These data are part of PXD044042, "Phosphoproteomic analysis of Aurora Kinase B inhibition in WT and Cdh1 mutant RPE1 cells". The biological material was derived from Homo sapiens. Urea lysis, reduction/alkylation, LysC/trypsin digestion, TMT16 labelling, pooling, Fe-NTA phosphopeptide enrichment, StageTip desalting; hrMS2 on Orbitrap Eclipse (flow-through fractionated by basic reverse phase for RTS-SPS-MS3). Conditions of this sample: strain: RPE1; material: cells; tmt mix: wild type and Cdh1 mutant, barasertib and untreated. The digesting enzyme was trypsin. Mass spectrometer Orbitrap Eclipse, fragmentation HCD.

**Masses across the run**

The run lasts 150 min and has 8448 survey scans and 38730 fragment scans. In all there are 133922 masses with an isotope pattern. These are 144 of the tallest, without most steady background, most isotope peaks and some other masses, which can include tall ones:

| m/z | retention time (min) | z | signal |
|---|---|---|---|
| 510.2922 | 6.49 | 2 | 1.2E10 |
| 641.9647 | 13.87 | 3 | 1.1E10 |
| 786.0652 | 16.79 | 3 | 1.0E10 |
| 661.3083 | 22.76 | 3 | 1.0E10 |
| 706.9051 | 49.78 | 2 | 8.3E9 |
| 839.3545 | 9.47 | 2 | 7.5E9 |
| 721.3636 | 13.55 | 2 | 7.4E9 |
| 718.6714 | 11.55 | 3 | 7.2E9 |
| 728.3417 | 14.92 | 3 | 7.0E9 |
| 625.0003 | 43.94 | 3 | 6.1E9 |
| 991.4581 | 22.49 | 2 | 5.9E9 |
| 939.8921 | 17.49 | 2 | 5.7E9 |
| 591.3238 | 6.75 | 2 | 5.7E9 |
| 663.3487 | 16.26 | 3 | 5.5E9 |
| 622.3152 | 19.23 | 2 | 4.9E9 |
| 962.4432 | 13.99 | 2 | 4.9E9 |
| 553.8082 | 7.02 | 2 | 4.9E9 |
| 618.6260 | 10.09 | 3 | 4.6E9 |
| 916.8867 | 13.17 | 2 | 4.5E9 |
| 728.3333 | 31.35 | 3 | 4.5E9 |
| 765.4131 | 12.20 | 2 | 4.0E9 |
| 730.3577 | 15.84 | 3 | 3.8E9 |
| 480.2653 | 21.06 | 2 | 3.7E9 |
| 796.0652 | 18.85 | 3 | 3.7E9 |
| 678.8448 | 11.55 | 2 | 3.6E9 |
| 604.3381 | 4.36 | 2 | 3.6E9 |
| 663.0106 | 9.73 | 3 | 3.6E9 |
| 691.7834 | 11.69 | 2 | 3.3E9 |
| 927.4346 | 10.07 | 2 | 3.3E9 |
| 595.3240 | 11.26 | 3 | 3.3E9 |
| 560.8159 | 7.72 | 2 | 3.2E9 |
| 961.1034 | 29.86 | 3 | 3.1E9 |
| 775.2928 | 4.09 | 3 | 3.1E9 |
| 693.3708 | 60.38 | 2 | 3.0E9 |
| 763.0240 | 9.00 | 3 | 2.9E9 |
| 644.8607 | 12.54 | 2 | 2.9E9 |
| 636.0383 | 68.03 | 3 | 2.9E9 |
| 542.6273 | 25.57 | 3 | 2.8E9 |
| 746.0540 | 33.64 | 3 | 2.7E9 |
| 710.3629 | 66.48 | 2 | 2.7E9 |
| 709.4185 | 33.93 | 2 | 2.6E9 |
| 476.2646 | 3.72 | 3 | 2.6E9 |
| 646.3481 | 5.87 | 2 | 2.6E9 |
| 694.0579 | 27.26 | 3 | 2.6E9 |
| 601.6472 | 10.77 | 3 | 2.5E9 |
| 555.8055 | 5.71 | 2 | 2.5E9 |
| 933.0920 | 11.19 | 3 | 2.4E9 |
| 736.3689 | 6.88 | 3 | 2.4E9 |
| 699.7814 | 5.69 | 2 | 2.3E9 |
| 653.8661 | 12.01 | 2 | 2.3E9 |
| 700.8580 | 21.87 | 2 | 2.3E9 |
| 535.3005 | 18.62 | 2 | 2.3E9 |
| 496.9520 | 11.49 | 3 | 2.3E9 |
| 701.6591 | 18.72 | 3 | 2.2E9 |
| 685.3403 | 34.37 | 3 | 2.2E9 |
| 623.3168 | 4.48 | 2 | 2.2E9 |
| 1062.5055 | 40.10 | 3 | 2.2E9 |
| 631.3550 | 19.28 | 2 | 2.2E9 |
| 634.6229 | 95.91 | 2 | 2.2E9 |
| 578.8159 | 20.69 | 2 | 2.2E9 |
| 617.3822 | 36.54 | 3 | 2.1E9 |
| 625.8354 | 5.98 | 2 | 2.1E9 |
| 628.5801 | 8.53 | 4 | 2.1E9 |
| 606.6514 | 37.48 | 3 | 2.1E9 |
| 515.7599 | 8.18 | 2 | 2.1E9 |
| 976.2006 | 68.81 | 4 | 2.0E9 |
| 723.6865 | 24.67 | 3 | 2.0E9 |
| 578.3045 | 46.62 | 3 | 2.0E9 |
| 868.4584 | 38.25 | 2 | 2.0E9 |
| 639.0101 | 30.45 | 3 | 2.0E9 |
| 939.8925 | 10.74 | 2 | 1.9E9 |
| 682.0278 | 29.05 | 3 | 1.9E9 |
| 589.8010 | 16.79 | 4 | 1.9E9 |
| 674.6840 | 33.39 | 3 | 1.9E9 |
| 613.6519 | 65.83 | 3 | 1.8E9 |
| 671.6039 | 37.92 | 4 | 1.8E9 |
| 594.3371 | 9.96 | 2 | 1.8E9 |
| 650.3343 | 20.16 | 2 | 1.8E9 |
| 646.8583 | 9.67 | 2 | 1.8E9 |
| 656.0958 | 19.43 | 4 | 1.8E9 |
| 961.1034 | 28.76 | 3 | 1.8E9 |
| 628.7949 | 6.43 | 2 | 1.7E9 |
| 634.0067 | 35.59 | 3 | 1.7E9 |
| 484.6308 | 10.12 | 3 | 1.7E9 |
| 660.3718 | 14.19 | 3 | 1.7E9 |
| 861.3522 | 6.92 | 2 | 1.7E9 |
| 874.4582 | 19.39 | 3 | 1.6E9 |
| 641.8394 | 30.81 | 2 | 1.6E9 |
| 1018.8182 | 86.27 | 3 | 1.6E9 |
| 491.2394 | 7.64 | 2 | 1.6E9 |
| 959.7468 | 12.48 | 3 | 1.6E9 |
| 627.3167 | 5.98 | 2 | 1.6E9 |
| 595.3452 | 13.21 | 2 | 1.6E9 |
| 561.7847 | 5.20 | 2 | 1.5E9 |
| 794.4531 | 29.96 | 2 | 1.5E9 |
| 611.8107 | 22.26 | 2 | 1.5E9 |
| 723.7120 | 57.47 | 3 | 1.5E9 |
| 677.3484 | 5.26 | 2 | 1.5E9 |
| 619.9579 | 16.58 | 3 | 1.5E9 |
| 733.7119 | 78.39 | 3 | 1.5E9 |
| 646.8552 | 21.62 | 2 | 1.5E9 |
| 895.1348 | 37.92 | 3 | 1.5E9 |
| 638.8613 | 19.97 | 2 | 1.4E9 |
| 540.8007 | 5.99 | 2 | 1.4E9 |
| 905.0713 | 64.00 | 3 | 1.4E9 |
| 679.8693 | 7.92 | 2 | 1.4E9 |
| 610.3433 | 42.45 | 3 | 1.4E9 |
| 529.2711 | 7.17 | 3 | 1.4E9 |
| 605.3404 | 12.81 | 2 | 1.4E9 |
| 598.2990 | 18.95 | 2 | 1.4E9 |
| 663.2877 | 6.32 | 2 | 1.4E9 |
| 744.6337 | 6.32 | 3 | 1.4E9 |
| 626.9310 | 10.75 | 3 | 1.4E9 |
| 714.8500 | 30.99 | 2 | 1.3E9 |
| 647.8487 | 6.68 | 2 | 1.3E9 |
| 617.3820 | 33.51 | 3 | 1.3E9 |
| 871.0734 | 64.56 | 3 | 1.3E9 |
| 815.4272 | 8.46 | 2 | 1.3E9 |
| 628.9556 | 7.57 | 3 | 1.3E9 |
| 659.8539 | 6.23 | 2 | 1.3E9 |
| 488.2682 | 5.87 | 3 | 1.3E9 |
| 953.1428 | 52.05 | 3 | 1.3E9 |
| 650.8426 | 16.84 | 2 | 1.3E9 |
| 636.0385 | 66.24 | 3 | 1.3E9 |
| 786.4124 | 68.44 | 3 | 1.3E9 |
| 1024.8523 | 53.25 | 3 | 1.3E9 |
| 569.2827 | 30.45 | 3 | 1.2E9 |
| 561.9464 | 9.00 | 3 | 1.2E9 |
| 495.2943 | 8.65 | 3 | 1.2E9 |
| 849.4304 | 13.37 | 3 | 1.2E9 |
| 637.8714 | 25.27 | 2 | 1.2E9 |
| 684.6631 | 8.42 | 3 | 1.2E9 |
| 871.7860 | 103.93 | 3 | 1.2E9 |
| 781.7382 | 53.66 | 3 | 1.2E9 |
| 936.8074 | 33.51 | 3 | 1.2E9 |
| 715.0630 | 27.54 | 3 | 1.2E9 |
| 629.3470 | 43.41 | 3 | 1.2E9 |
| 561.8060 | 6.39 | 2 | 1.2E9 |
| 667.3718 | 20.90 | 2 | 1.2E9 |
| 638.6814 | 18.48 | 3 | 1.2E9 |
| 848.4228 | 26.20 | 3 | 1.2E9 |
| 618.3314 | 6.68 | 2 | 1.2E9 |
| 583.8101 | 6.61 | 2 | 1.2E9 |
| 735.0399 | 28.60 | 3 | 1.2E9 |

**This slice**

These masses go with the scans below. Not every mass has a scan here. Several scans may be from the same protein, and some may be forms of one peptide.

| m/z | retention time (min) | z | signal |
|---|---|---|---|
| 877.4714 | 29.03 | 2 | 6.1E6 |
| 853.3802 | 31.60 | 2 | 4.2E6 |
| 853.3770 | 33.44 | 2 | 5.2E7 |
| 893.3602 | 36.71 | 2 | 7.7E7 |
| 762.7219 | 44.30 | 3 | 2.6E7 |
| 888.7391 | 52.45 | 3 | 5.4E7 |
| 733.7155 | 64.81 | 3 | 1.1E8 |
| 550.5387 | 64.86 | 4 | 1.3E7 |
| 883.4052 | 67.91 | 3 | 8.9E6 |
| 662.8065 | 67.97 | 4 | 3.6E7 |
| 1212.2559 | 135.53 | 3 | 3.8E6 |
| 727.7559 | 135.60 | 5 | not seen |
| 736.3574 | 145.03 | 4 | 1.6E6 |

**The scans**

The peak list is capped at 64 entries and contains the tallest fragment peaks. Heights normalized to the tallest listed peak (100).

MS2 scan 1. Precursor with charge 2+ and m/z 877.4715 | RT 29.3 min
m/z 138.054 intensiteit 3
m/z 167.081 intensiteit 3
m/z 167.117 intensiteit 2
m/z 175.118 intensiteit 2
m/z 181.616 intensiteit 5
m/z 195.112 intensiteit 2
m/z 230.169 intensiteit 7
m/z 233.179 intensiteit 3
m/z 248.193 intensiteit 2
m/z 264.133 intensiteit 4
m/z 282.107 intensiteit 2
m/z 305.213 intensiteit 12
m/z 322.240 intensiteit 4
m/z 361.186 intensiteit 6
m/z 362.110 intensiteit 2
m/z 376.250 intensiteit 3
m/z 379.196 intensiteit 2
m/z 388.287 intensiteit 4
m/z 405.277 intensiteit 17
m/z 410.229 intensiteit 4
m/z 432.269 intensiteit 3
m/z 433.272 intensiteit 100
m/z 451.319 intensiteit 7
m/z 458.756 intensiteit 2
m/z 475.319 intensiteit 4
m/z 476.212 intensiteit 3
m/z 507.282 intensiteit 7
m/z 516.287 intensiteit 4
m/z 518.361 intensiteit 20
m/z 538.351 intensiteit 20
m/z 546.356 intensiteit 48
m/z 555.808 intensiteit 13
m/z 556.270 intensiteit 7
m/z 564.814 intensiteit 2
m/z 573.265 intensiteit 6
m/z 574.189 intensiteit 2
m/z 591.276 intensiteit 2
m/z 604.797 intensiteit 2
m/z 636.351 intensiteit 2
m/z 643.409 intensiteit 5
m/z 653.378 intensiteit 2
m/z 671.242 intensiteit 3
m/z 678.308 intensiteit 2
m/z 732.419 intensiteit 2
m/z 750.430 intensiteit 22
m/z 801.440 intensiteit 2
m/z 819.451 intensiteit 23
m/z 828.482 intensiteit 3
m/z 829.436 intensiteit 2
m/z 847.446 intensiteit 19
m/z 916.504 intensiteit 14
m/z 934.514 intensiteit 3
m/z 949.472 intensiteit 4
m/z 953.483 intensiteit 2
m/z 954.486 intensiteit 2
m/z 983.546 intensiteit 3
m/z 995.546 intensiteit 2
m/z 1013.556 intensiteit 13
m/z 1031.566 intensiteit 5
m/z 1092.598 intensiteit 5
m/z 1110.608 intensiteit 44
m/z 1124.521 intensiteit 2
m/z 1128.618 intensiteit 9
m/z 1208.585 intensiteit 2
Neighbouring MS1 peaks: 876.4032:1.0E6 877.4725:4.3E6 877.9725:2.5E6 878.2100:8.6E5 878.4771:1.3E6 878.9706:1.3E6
Peak identities:
- 167.117: internal-PP-CO
- 195.112: internal-PP
- 305.213: whole tag
- 362.110: internal-PPS(ph)
- 405.277: a1
- 410.229: y5-H3PO4^2
- 433.272: b1
- 451.319: y1
- 458.756: y6-H3PO4^2
- 507.282: y7-H3PO4^2
- 518.361: a2
- 538.351: y2
- 546.356: b2
- 555.808: y8-H3PO4^2
- 556.270: y7^2
- 574.189: internal-PPS(ph)PD
- 604.797: y8^2
- 636.351: y3-NH3
- 643.409: b3
- 653.378: y3
- 671.242: internal-PPPS(ph)PD
- 732.419: y4-H2O
- 750.430: y4
- 819.451: y5-H3PO4
- 828.482: p-H3PO4^2
- 916.504: y6-H3PO4
- 1013.556: y7-H3PO4
- 1110.608: y8-H3PO4
- 1208.585: y8
Best hit: (tmtpro)-QIPPPS(ph)PDSK(tmtpro)
Probability correct: 99%
From: Liprin-beta-1 (PPFIBP1, Q86W92)

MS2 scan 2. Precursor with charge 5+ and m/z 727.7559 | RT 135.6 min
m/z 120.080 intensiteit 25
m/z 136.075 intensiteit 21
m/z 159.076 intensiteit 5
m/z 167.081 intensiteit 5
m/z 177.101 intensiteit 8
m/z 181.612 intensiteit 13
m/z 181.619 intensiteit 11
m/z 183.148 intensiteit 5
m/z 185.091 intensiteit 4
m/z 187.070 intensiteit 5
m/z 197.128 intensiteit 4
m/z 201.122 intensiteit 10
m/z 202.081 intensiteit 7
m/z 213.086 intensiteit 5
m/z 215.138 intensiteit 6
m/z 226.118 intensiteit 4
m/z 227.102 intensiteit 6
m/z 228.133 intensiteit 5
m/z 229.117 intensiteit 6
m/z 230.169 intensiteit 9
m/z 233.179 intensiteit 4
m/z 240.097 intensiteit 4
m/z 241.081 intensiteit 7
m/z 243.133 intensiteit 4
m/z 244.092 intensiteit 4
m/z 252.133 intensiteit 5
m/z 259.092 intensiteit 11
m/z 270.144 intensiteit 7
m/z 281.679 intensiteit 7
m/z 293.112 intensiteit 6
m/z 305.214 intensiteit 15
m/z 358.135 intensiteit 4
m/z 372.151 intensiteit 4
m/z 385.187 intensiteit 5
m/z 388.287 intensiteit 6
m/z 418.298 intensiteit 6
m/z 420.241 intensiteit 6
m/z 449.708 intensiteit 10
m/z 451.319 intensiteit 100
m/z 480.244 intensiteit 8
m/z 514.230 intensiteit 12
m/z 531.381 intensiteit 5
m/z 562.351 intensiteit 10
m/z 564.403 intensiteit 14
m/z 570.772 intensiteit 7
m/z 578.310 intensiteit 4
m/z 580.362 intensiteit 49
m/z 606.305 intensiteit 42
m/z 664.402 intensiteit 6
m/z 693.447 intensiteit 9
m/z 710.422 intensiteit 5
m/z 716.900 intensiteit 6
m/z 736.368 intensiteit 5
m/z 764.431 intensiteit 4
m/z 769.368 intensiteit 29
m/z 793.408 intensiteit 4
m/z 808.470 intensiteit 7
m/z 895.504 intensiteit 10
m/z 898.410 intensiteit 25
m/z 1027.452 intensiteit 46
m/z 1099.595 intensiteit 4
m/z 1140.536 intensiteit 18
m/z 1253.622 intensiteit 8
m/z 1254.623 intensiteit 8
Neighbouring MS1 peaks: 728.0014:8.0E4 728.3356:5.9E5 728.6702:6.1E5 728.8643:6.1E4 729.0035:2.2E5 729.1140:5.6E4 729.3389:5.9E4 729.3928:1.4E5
Peak identities:
- 120.080: imm. F
- 136.075: imm. Y
- 159.076: internal-GE-CO
- 187.070: internal-GE
- 201.122: internal-SI
- 215.138: internal-EL-CO
- 228.133: internal-LN
- 229.117: internal-LD
- 241.081: internal-EE-H2O
- 243.133: internal-EL
- 259.092: internal-EE
- 281.679: y2-H2O^2
- 293.112: internal-EY
- 305.214: whole tag
- 372.151: internal-DAQG
- 420.241: b1
- 451.319: y1
- 562.351: y2-H2O
- 578.310: a3
- 580.362: y2
- 606.305: b3
- 693.447: y3
- 769.368: b4
- 808.470: y4
- 895.504: y5
- 898.410: b5
- 1027.452: b6
- 1099.595: y7
- 1140.536: b7
- 1253.622: b8
- 1254.623: b8 M+1
Best hit: (tmtpro)-DGEYEELLNS(ph)SSISSLLDAQGFSDLEK(tmtpro)
Probability correct: 25%
Next best: (tmtpro)-DGEYEELLNSS(ph)SISSLLDAQGFSDLEK(tmtpro) - 20%; (tmtpro)-DGEYEELLNSSS(ph)ISSLLDAQGFSDLEK(tmtpro) - 20%; (tmtpro)-DGEYEELLNSSSIS(ph)SLLDAQGFSDLEK(tmtpro) - 15%; other - 20%
From: Liprin-beta-1 (PPFIBP1, Q86W92), if the peptide is right

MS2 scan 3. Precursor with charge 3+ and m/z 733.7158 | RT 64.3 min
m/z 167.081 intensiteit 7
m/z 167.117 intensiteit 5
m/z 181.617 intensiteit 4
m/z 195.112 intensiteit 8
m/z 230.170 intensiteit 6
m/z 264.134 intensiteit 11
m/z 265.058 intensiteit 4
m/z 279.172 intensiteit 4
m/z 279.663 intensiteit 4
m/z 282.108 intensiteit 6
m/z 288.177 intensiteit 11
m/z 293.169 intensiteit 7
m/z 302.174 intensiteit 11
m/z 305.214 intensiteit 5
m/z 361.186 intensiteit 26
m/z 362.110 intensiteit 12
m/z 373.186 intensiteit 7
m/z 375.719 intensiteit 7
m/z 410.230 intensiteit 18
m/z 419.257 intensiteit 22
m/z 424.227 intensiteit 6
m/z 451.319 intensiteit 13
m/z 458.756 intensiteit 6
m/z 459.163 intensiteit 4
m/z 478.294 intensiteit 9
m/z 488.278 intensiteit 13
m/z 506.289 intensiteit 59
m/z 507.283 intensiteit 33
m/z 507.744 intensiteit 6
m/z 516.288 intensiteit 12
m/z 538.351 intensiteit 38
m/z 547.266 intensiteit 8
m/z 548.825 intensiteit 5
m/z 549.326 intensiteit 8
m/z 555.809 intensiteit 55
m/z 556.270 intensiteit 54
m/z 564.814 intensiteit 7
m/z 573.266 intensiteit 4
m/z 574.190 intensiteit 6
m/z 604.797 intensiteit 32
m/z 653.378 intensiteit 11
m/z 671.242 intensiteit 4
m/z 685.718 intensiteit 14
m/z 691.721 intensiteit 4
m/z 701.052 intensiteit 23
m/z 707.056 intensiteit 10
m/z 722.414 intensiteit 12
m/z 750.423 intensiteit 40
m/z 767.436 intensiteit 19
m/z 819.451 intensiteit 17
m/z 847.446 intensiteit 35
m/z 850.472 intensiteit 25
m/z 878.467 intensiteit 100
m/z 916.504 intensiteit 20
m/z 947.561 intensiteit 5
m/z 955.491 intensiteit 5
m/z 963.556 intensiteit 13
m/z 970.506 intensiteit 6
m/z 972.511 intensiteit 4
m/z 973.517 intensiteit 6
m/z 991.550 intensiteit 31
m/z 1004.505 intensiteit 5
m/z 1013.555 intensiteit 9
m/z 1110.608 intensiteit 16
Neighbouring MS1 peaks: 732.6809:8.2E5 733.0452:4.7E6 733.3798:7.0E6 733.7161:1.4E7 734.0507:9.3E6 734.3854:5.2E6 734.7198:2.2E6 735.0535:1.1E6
Relative to scan 1, this peptide measures about 445.20 Da heavier. Recurring here: scan 1's y1, y2, y3, y7^2 and y8^2. Moved by the same mass: scan 1's b1 to 878.467 (b5 here), b2 to 991.550 (b6 here).
Peak identities:
- 167.117: internal-PP-CO
- 195.112: internal-PP
- 265.058: internal-PS(ph)
- 305.214: whole tag
- 362.110: internal-PPS(ph)
- 373.186: internal-PFQ
- 375.719: y4^2
- 410.230: y5-H3PO4^2
- 419.257: b1
- 451.319: y1
- 458.756: y6-H3PO4^2
- 459.163: internal-PPPS(ph)
- 478.294: a2
- 488.278: b2-H2O
- 506.289: b2
- 507.283: y7-H3PO4^2
- 507.744: y6^2
- 538.351: y2
- 547.266: y7-H2O^2
- 555.809: y8-H3PO4^2
- 556.270: y7^2
- 574.190: internal-PPS(ph)PD
- 604.797: y8^2
- 653.378: y3
- 671.242: internal-PPPS(ph)PD
- 701.052: p-H3PO4^3
- 819.451: y5-H3PO4
- 850.472: a5
- 878.467: b5
- 916.504: y6-H3PO4
- 963.556: a6
- 991.550: b6
- 1013.555: y7-H3PO4
- 1110.608: y8-H3PO4
Best hit: (tmtpro)-NSPFQIPPPS(ph)PDSK(tmtpro)
Probability correct: 99%
From: Liprin-beta-1 (PPFIBP1, Q86W92)

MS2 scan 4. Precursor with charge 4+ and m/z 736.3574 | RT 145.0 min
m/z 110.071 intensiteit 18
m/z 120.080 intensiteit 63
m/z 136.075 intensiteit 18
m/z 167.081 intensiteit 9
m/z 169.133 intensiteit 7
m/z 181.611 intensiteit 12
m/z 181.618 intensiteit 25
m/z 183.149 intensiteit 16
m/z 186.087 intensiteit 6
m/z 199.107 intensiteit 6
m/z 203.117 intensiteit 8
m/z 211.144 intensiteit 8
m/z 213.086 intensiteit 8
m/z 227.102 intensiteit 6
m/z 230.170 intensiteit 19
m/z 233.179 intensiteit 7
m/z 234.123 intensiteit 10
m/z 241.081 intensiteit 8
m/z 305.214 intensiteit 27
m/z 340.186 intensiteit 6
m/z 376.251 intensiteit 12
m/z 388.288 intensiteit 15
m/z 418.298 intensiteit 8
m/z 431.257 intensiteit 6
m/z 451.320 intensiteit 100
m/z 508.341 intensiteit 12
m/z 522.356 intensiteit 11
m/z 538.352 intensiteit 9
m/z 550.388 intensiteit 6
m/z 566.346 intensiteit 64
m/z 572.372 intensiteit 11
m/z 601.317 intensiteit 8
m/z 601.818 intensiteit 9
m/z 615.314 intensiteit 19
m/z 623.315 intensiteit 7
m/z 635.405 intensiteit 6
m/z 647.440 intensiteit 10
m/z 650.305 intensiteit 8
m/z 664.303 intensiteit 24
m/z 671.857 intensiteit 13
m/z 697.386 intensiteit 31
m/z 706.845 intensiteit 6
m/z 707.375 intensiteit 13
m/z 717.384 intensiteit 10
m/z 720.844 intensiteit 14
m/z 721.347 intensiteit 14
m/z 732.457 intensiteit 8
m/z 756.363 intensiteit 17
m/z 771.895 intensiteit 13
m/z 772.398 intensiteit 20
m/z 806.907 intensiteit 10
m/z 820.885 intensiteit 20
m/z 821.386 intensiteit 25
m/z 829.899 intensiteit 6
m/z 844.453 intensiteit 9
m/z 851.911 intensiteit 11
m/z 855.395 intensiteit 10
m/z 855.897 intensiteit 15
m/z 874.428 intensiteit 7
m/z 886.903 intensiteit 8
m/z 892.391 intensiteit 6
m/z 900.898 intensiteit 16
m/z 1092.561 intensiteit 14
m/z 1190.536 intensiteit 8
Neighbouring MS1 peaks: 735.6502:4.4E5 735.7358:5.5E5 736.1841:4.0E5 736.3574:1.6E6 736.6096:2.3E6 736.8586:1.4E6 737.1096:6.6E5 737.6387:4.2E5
Peak identities:
- 110.071: imm. H
- 120.080: imm. F
- 186.087: internal-AN
- 305.214: whole tag
- 431.257: b2-H3PO4
- 451.320: y1
- 566.346: y2
- 615.314: b9-H3PO4^2
- 664.303: b9^2
- 671.857: b10-H3PO4^2
- 697.386: y3
- 707.375: b11-H3PO4^2
- 717.384: b5-H3PO4
- 720.844: b10^2
- 721.347: b10^2 M+1
- 756.363: b11^2
- 771.895: b12-H3PO4^2
- 772.398: b12-H3PO4^2 M+1
- 820.885: b12^2
- 821.386: b12^2 M+1
- 844.453: y4
- 851.911: b13-H3PO4^2
- 892.391: b13-NH3^2
- 900.898: b13^2
- 1092.561: b8-H3PO4
- 1190.536: b8
Best hit: (tmtpro)-GS(ph)GTQLFDHIAEC(cam)LANFMDK(tmtpro)
Probability correct: 65%
Next best: (tmtpro)-GSGT(ph)QLFDHIAEC(cam)LANFMDK(tmtpro) - 30%
From: Hexokinase-2 (HK2, P52789)

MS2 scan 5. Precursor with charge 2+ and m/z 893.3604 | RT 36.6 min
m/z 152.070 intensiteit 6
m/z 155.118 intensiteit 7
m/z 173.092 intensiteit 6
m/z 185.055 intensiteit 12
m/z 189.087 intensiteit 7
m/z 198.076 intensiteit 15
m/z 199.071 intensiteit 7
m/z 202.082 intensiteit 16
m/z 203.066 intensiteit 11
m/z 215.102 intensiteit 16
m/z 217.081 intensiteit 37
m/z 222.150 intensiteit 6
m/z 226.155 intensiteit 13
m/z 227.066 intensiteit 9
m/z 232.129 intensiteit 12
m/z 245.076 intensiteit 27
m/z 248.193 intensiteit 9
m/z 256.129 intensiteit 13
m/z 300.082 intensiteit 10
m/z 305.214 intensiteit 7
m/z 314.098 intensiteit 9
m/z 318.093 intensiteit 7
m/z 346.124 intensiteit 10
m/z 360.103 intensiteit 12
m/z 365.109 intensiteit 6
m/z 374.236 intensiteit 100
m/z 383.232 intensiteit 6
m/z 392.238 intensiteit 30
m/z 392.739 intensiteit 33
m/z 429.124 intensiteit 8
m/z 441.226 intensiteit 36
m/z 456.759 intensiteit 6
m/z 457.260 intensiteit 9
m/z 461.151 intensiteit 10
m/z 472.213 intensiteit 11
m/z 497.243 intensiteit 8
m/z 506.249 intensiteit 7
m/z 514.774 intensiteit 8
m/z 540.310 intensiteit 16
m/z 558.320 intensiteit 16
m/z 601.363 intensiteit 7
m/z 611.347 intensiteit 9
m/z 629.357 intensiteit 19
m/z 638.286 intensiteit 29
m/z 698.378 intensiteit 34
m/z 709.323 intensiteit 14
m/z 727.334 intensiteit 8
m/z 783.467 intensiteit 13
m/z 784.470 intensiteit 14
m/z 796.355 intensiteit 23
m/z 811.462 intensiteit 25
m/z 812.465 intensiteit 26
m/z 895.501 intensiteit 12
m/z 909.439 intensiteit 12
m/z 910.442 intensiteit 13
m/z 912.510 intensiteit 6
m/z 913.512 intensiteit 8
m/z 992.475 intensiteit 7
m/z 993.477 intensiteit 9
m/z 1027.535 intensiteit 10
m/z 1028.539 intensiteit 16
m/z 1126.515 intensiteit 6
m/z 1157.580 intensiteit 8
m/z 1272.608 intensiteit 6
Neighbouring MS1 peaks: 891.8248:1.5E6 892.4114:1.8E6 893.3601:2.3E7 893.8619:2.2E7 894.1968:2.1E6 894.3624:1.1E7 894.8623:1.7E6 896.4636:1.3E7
Peak identities:
- 215.102: y2-NH3
- 232.129: y2
- 305.214: whole tag
- 472.213: b1
- 558.320: b3-H3PO4
- 629.357: b4-H3PO4
- 638.286: b3-H2O
- 709.323: b4-H2O
- 727.334: b4
- 796.355: b5-H3PO4
- 909.439: b6-H3PO4
- 910.442: b6-H3PO4 M+1
Best hit: (tmtpro)-S(ph)PSAS(ph)ITDEDSNV
Probability correct: 95%
From: Liprin-beta-1 (PPFIBP1, Q86W92)

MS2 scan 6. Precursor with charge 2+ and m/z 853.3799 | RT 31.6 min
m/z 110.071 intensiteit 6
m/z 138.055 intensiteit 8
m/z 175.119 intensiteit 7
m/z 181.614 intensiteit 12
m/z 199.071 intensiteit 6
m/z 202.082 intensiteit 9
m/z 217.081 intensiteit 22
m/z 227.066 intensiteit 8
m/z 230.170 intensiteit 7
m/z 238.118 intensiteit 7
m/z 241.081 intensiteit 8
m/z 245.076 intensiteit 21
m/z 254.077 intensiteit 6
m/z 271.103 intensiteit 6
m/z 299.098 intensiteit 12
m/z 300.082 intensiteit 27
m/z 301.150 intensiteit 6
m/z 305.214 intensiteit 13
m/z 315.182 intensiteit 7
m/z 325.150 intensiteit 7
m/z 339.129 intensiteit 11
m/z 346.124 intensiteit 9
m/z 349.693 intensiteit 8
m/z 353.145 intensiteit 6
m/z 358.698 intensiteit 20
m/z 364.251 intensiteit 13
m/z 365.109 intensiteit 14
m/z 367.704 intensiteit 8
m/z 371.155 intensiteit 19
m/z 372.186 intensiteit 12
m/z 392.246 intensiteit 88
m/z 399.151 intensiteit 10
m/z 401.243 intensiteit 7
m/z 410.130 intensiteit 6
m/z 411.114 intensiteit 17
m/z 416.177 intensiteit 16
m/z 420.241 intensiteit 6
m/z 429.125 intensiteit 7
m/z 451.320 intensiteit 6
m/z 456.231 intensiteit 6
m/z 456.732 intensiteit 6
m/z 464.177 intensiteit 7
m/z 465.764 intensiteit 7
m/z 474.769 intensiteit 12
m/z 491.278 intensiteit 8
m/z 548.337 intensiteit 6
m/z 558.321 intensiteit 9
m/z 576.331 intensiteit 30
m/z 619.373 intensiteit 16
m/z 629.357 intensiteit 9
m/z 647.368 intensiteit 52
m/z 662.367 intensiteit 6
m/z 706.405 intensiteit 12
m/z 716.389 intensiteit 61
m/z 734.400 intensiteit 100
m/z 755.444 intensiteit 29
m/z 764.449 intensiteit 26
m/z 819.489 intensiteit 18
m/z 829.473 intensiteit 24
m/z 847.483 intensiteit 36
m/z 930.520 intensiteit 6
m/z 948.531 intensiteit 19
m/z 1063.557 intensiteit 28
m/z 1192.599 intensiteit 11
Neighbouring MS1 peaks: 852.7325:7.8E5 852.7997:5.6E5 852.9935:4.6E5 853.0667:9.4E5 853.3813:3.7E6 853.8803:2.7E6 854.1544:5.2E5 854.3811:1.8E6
Peak identities:
- 199.071: internal-TD-H2O
- 217.081: internal-TD
- 227.066: internal-DE-H2O
- 245.076: internal-DE
- 301.150: y3-H3PO4
- 305.214: whole tag
- 346.124: internal-TDE
- 364.251: a1
- 392.246: b1
- 416.177: y4-H3PO4
- 548.337: a3
- 558.321: b3-H2O
- 576.331: b3
- 619.373: a4
- 629.357: b4-H2O
- 647.368: b4
- 706.405: a5
- 716.389: b5-H2O
- 734.400: b5
- 819.489: a6
- 829.473: b6-H2O
- 847.483: b6
- 930.520: b7-H2O
- 948.531: b7
- 1063.557: b8
- 1192.599: b9
Best hit: (tmtpro)-SPSASITDEDS(ph)NV
Probability correct: 99%
From: Liprin-beta-1 (PPFIBP1, Q86W92)

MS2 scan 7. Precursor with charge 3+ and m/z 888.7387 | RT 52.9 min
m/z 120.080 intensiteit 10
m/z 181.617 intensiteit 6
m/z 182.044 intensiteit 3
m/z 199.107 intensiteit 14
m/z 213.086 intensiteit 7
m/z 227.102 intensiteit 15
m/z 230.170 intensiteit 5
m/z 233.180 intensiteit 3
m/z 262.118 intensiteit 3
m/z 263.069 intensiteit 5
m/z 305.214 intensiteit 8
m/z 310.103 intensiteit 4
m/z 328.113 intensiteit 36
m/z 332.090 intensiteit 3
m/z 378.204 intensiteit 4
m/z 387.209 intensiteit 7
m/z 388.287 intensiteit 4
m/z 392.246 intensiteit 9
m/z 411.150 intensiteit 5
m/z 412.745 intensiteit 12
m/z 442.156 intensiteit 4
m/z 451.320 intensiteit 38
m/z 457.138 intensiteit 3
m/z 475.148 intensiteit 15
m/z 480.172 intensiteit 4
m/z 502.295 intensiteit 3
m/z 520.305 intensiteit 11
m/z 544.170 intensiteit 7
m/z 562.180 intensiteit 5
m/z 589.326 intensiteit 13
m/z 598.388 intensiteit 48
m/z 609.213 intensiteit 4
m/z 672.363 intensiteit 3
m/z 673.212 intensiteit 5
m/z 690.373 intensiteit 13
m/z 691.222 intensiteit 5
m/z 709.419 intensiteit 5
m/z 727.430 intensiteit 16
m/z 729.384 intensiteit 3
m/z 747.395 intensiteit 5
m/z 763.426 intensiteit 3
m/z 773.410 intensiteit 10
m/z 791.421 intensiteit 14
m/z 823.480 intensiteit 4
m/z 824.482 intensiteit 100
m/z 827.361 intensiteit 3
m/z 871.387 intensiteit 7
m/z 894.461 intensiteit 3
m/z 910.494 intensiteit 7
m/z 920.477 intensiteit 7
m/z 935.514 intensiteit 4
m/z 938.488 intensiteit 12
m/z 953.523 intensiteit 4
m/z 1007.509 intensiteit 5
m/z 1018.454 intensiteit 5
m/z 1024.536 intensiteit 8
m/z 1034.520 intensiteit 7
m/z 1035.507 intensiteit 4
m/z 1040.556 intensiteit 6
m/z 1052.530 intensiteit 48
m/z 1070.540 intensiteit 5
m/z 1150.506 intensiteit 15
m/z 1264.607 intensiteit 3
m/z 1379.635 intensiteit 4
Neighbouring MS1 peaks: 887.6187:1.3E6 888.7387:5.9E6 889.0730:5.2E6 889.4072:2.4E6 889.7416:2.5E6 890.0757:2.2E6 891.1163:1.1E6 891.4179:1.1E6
Peak identities:
- 120.080: imm. F
- 199.107: internal-EP-CO
- 213.086: internal-PD
- 227.102: internal-EP
- 262.118: internal-FN
- 263.069: internal-DM(ox)
- 305.214: whole tag
- 328.113: internal-PDD
- 392.246: b1
- 412.745: y4^2
- 442.156: internal-NPDD
- 451.320: y1
- 475.148: internal-PDDM(ox)
- 502.295: b2-H2O
- 520.305: b2
- 562.180: internal-PDDM(ox)S
- 589.326: b3-H3PO4
- 598.388: y2
- 690.373: b4-H3PO4
- 691.222: internal-PDDM(ox)SE
- 709.419: y3-H2O
- 727.430: y3
- 791.421: b5-H3PO4
- 824.482: y4
- 871.387: b5-H2O
- 935.514: y5-H2O
- 938.488: b6-H3PO4
- 953.523: y5
- 1018.454: b6-H2O
- 1040.556: y6
- 1052.530: b7-H3PO4
- 1150.506: b7
- 1264.607: b9-H3PO4
- 1379.635: b10-H3PO4
Best hit: (tmtpro)-SQS(ph)TTFNPDDM(ox)SEPEFK(tmtpro)
Probability correct: 85%
Next best: (tmtpro)-SQST(ph)TFNPDDM(ox)SEPEFK(tmtpro) - 10%
From: Liprin-beta-1 (PPFIBP1, Q86W92)

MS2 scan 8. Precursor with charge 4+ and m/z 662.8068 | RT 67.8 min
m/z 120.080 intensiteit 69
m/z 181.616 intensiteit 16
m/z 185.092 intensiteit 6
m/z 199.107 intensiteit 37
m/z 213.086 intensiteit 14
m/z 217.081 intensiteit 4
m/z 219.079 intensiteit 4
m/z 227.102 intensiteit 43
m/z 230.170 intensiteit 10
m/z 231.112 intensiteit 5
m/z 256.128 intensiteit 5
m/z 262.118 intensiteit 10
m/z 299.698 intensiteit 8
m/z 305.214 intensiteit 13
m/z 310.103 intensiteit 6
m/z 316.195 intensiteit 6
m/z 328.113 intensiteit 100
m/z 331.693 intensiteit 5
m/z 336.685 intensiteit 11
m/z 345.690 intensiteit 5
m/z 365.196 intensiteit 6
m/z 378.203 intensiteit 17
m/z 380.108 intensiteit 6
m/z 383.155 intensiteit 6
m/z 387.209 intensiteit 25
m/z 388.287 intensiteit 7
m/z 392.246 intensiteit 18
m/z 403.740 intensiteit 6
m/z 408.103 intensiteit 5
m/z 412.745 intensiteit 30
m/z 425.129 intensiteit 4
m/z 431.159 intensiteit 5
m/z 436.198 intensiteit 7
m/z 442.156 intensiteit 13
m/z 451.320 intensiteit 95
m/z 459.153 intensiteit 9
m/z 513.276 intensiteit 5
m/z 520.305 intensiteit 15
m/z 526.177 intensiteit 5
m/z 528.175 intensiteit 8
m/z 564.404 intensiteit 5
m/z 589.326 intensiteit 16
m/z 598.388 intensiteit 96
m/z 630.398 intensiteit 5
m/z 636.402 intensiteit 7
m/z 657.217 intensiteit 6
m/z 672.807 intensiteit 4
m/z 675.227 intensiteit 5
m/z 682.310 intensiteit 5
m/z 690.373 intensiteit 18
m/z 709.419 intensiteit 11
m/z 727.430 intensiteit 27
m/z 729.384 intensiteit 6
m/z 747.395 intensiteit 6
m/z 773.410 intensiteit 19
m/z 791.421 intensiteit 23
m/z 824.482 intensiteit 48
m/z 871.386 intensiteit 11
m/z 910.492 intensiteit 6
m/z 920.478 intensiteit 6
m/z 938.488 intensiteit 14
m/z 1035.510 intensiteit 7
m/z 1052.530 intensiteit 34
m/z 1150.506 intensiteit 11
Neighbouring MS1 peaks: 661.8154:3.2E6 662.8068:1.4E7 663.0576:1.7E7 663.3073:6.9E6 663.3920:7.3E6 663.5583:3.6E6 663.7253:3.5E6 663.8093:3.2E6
Compared with scan 7, the neutral mass is about 16.00 Da lighter. The peaks in common include that scan's b1, b2, b7, y1, y2, y3, y4 and y4^2.
Peak identities:
- 120.080: imm. F
- 185.092: internal-PD-CO
- 199.107: internal-EP-CO
- 213.086: internal-PD
- 217.081: internal-SE
- 219.079: internal-MS
- 227.102: internal-EP
- 262.118: internal-FN
- 299.698: y2^2
- 305.214: whole tag
- 328.113: internal-PDD
- 392.246: b1
- 403.740: y4-H2O^2
- 412.745: y4^2
- 442.156: internal-NPDD
- 451.320: y1
- 459.153: internal-PDDM
- 520.305: b2
- 589.326: b3-H3PO4
- 598.388: y2
- 675.227: internal-PDDMSE
- 690.373: b4-H3PO4
- 709.419: y3-H2O
- 727.430: y3
- 791.421: b5-H3PO4
- 824.482: y4
- 871.386: b5-H2O
- 938.488: b6-H3PO4
- 1052.530: b7-H3PO4
- 1150.506: b7
Best hit: (tmtpro)-SQS(ph)TTFNPDDMSEPEFK(tmtpro)
Probability correct: 90%
Next best: (tmtpro)-SQST(ph)TFNPDDMSEPEFK(tmtpro) - 5%
From: Liprin-beta-1 (PPFIBP1, Q86W92)

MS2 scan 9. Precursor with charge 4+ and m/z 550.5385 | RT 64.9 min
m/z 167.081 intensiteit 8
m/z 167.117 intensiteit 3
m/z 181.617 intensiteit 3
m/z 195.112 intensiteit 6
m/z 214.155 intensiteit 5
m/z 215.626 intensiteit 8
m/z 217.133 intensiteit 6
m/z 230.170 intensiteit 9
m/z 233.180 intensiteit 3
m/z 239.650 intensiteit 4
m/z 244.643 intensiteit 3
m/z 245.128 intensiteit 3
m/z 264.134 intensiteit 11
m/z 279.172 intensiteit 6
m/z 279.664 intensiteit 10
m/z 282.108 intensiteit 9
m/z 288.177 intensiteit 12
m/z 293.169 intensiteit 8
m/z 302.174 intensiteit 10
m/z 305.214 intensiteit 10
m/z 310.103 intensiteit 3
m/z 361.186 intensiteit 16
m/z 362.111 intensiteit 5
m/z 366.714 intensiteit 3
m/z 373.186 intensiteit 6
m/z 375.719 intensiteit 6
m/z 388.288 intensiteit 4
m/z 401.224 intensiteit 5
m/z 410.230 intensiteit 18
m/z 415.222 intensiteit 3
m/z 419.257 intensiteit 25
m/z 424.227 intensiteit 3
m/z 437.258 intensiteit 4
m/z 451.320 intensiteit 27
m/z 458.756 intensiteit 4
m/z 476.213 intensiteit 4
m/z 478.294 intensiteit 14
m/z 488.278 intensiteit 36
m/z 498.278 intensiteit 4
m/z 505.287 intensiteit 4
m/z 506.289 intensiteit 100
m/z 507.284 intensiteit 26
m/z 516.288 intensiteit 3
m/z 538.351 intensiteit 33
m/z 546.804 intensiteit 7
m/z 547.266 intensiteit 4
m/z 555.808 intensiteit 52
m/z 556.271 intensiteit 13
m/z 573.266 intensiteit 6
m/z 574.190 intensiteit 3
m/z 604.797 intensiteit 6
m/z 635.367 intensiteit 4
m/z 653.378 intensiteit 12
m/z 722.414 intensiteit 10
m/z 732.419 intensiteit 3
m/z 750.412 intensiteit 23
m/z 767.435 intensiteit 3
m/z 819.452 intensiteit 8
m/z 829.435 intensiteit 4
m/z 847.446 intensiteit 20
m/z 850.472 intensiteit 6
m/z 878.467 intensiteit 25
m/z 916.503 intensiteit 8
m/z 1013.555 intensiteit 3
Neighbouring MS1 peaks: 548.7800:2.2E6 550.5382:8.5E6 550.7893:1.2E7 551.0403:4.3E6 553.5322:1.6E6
The same neutral mass as scan 3, in a different charge state. Recurring here: scan 3's b2, b5, y1, y2, y3, y4^2, y7^2 and y8^2.
Peak identities:
- 167.117: internal-PP-CO
- 195.112: internal-PP
- 217.133: internal-PF-CO
- 245.128: internal-PF
- 305.214: whole tag
- 362.111: internal-PPS(ph)
- 366.714: y4-H2O^2
- 373.186: internal-PFQ
- 375.719: y4^2
- 410.230: y5-H3PO4^2
- 419.257: b1
- 451.320: y1
- 458.756: y6-H3PO4^2
- 478.294: a2
- 488.278: b2-H2O
- 506.289: b2
- 507.284: y7-H3PO4^2
- 538.351: y2
- 547.266: y7-H2O^2
- 555.808: y8-H3PO4^2
- 556.271: y7^2
- 574.190: internal-PPS(ph)PD
- 604.797: y8^2
- 635.367: y3-H2O
- 653.378: y3
- 722.414: a4
- 732.419: y4-H2O
- 750.412: b4
- 819.452: y5-H3PO4
- 850.472: a5
- 878.467: b5
- 916.503: y6-H3PO4
- 1013.555: y7-H3PO4
Best hit: (tmtpro)-NSPFQIPPPS(ph)PDSK(tmtpro)
Probability correct: 99%
From: Liprin-beta-1 (PPFIBP1, Q86W92)

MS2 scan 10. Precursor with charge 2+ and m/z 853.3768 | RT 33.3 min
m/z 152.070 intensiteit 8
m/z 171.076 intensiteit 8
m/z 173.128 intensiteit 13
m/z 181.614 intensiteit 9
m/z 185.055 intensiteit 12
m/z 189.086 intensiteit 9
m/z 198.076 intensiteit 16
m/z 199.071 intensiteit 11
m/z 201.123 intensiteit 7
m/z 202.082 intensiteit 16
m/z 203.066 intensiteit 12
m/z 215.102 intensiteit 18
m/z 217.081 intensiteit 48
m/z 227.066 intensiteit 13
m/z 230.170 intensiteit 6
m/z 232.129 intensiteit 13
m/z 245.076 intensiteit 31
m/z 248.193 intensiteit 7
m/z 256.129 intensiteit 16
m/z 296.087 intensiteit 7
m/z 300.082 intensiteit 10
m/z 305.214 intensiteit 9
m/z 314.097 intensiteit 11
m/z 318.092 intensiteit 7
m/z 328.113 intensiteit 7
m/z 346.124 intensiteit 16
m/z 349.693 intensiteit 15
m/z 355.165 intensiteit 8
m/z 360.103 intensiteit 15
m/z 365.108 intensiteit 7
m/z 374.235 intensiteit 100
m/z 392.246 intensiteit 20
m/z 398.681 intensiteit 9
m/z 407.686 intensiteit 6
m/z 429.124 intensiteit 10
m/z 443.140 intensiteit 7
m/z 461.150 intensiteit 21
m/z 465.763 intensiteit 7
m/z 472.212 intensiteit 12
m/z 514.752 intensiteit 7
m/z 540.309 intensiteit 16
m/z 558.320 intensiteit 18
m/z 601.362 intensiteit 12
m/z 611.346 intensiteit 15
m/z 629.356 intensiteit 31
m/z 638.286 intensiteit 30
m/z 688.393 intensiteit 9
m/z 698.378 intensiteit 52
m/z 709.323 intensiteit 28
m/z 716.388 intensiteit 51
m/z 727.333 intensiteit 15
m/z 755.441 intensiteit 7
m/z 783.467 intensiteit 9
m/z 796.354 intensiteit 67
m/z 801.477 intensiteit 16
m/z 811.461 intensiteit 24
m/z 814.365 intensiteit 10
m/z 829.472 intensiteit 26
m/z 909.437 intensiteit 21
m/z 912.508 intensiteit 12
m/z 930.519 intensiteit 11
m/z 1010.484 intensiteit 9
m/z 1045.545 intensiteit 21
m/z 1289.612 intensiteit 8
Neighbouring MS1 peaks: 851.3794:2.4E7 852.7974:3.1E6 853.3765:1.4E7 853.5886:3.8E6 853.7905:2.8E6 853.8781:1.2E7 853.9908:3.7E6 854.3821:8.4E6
Relative to scan 5, this peptide measures about 79.97 Da lighter. Recurring here: that scan's b1, b4 and y2.
Peak identities:
- 215.102: y2-NH3
- 232.129: y2
- 256.129: internal-PSA
- 305.214: whole tag
- 328.113: internal-TDE-H2O
- 346.124: internal-TDE
- 360.103: internal-DED
- 461.150: internal-TDED
- 472.212: b1
- 558.320: b3-H3PO4
- 629.356: b4-H3PO4
- 638.286: b3-H2O
- 709.323: b4-H2O
- 716.388: b5-H3PO4
- 727.333: b4
- 796.354: b5-H2O
- 814.365: b5
- 829.472: b6-H3PO4
- 909.437: b6-H2O
- 930.519: b7-H3PO4
- 1010.484: b7-H2O
- 1045.545: b8-H3PO4
- 1289.612: b10-H3PO4
Best hit: (tmtpro)-S(ph)PSASITDEDSNV
Probability correct: 99%
From: Liprin-beta-1 (PPFIBP1, Q86W92)

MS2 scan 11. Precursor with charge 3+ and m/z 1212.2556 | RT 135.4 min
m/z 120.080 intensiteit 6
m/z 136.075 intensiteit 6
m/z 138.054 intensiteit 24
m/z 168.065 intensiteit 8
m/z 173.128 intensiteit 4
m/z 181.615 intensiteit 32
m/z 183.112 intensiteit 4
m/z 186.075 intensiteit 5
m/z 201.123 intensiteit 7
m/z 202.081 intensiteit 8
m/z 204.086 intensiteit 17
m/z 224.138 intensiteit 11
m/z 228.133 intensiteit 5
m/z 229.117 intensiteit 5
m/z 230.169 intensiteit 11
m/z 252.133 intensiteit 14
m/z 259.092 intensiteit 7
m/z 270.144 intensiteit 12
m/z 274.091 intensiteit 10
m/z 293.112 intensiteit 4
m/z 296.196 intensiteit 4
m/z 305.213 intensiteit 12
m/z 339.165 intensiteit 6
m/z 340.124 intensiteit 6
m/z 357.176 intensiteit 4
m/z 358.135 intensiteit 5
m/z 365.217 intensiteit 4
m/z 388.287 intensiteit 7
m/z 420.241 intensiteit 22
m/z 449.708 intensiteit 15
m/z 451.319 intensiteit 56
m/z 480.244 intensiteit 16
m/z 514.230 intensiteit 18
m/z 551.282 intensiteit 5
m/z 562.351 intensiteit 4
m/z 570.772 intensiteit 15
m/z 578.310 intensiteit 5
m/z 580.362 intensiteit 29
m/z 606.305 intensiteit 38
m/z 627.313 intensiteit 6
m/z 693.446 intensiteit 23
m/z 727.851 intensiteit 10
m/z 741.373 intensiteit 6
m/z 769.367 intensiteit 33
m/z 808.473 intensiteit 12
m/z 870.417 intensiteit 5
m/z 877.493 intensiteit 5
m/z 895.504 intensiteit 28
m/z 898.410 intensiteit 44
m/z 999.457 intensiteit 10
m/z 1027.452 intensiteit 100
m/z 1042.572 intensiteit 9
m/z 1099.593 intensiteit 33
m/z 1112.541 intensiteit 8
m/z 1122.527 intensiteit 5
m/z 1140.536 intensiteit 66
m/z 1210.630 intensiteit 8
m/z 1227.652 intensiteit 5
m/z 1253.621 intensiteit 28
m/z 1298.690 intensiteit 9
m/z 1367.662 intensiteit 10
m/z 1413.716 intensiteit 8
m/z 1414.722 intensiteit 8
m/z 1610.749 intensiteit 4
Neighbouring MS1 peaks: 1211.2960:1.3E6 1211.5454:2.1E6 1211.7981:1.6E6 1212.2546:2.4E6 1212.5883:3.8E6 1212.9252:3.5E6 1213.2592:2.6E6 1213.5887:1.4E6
Peak identities:
- 120.080: imm. F
- 136.075: imm. Y
- 173.128: internal-IS-CO
- 183.112: internal-IS-H2O
- 201.123: internal-IS
- 202.081: internal-NS
- 228.133: internal-LN
- 229.117: internal-LD
- 259.092: internal-EE
- 293.112: internal-EY
- 305.213: whole tag
- 420.241: b1
- 451.319: y1
- 562.351: y2-H2O
- 578.310: a3
- 580.362: y2
- 606.305: b3
- 693.446: y3
- 741.373: a4
- 769.367: b4
- 808.473: y4
- 870.417: a5
- 877.493: y5-H2O
- 895.504: y5
- 898.410: b5
- 999.457: a6
- 1027.452: b6
- 1042.572: y6
- 1099.593: y7
- 1112.541: a7
- 1122.527: b7-H2O
- 1140.536: b7
- 1210.630: y8-NH3
- 1227.652: y8
- 1253.621: b8
- 1298.690: y9
- 1367.662: b9
- 1413.716: y10
- 1414.722: y10 M+1
- 1610.749: b12-H3PO4
Best hit: (tmtpro)-DGEYEELLNSSS(ph)ISSLLDAQGFSDLEK(tmtpro)
Probability correct: 30%
Next best: (tmtpro)-DGEYEELLNSS(ph)SISSLLDAQGFSDLEK(tmtpro) - 25%; (tmtpro)-DGEYEELLNSSSIS(ph)SLLDAQGFSDLEK(tmtpro) - 20%; (tmtpro)-DGEYEELLNSSSISS(ph)LLDAQGFSDLEK(tmtpro) - 20%
From: Liprin-beta-1 (PPFIBP1, Q86W92)

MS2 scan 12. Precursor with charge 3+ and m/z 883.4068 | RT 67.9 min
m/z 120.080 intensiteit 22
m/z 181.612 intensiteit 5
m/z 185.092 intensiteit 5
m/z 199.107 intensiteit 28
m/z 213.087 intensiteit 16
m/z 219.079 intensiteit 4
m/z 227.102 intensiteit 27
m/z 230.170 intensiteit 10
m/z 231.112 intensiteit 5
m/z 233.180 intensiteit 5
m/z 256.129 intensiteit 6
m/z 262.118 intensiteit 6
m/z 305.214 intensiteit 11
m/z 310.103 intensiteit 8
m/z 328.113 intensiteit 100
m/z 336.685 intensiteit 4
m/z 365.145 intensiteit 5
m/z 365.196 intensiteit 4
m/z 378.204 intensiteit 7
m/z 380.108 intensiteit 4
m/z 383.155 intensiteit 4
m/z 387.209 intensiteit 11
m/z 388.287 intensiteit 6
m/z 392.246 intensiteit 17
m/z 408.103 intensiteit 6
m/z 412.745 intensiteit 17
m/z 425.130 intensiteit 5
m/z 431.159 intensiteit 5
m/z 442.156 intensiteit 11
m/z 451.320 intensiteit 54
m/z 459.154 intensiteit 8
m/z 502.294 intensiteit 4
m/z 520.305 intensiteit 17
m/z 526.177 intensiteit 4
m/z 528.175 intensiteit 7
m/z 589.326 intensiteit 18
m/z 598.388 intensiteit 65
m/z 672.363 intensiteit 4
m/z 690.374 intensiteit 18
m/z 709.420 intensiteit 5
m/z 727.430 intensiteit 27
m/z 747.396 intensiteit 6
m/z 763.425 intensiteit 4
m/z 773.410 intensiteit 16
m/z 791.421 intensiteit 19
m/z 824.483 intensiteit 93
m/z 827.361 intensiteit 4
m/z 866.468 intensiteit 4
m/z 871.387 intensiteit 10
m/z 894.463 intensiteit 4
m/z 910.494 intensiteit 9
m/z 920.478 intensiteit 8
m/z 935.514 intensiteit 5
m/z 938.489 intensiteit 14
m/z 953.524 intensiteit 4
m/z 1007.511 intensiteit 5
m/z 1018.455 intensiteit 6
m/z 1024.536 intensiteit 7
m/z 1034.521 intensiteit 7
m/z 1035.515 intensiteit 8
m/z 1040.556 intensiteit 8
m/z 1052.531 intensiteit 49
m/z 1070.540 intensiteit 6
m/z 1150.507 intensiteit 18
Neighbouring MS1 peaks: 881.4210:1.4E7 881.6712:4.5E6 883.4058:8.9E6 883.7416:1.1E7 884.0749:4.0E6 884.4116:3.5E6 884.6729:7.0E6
The same neutral mass as scan 8, at another charge and at about the same time. The peaks in common include that scan's b1, b2, b7, y1, y2, y3, y4 and y4^2.
Peak identities:
- 120.080: imm. F
- 185.092: internal-PD-CO
- 199.107: internal-EP-CO
- 213.087: internal-PD
- 219.079: internal-MS
- 227.102: internal-EP
- 262.118: internal-FN
- 305.214: whole tag
- 328.113: internal-PDD
- 392.246: b1
- 412.745: y4^2
- 442.156: internal-NPDD
- 451.320: y1
- 459.154: internal-PDDM
- 502.294: b2-H2O
- 520.305: b2
- 589.326: b3-H3PO4
- 598.388: y2
- 690.374: b4-H3PO4
- 709.420: y3-H2O
- 727.430: y3
- 791.421: b5-H3PO4
- 824.483: y4
- 871.387: b5-H2O
- 935.514: y5-H2O
- 938.489: b6-H3PO4
- 953.524: y5
- 1018.455: b6-H2O
- 1040.556: y6
- 1052.531: b7-H3PO4
- 1150.507: b7
Best hit: (tmtpro)-SQS(ph)TTFNPDDMSEPEFK(tmtpro)
Probability correct: 80%
Next best: (tmtpro)-SQST(ph)TFNPDDMSEPEFK(tmtpro) - 15%
From: Liprin-beta-1 (PPFIBP1, Q86W92)

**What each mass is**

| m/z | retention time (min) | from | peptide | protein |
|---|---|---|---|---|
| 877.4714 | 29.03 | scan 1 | (tmtpro)-QIPPPS(ph)PDSK(tmtpro) | PPFIBP1 |
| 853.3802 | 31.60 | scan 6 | (tmtpro)-SPSASITDEDS(ph)NV | PPFIBP1 |
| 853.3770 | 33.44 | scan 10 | (tmtpro)-S(ph)PSASITDEDSNV | PPFIBP1 |
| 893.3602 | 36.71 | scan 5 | (tmtpro)-S(ph)PSAS(ph)ITDEDSNV | PPFIBP1 |
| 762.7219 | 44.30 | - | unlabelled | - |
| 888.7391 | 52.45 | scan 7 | (tmtpro)-SQS(ph)TTFNPDDM(ox)SEPEFK(tmtpro) (site uncertain) | PPFIBP1 |
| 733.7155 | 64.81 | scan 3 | (tmtpro)-NSPFQIPPPS(ph)PDSK(tmtpro) | PPFIBP1 |
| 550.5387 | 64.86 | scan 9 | (tmtpro)-NSPFQIPPPS(ph)PDSK(tmtpro) | PPFIBP1 |
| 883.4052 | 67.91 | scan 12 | (tmtpro)-SQS(ph)TTFNPDDMSEPEFK(tmtpro) (site uncertain) | PPFIBP1 |
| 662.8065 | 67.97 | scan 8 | (tmtpro)-SQS(ph)TTFNPDDMSEPEFK(tmtpro) (site uncertain) | PPFIBP1 |
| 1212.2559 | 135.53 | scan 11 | (tmtpro)-DGEYEELLNSSS(ph)ISSLLDAQGFSDLEK(tmtpro) (site uncertain) | PPFIBP1 |
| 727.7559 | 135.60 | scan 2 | (tmtpro)-DGEYEELLNS(ph)SSISSLLDAQGFSDLEK(tmtpro) (only a guess) | PPFIBP1, if the peptide is right |
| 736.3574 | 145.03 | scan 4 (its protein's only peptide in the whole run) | (tmtpro)-GS(ph)GTQLFDHIAEC(cam)LANFMDK(tmtpro) (site uncertain) | HK2 (rests on one peptide) |

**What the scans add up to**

- Scans 1, 3, 5, 6, 7, 8, 9, 10, 11 and 12: 5 peptides of Liprin-beta-1 (PPFIBP1, Q86W92). These scans cover residues 350-376, 570-583, 599-615 and 999-1011 of its 1011 residues. Scan 2 may belong here too.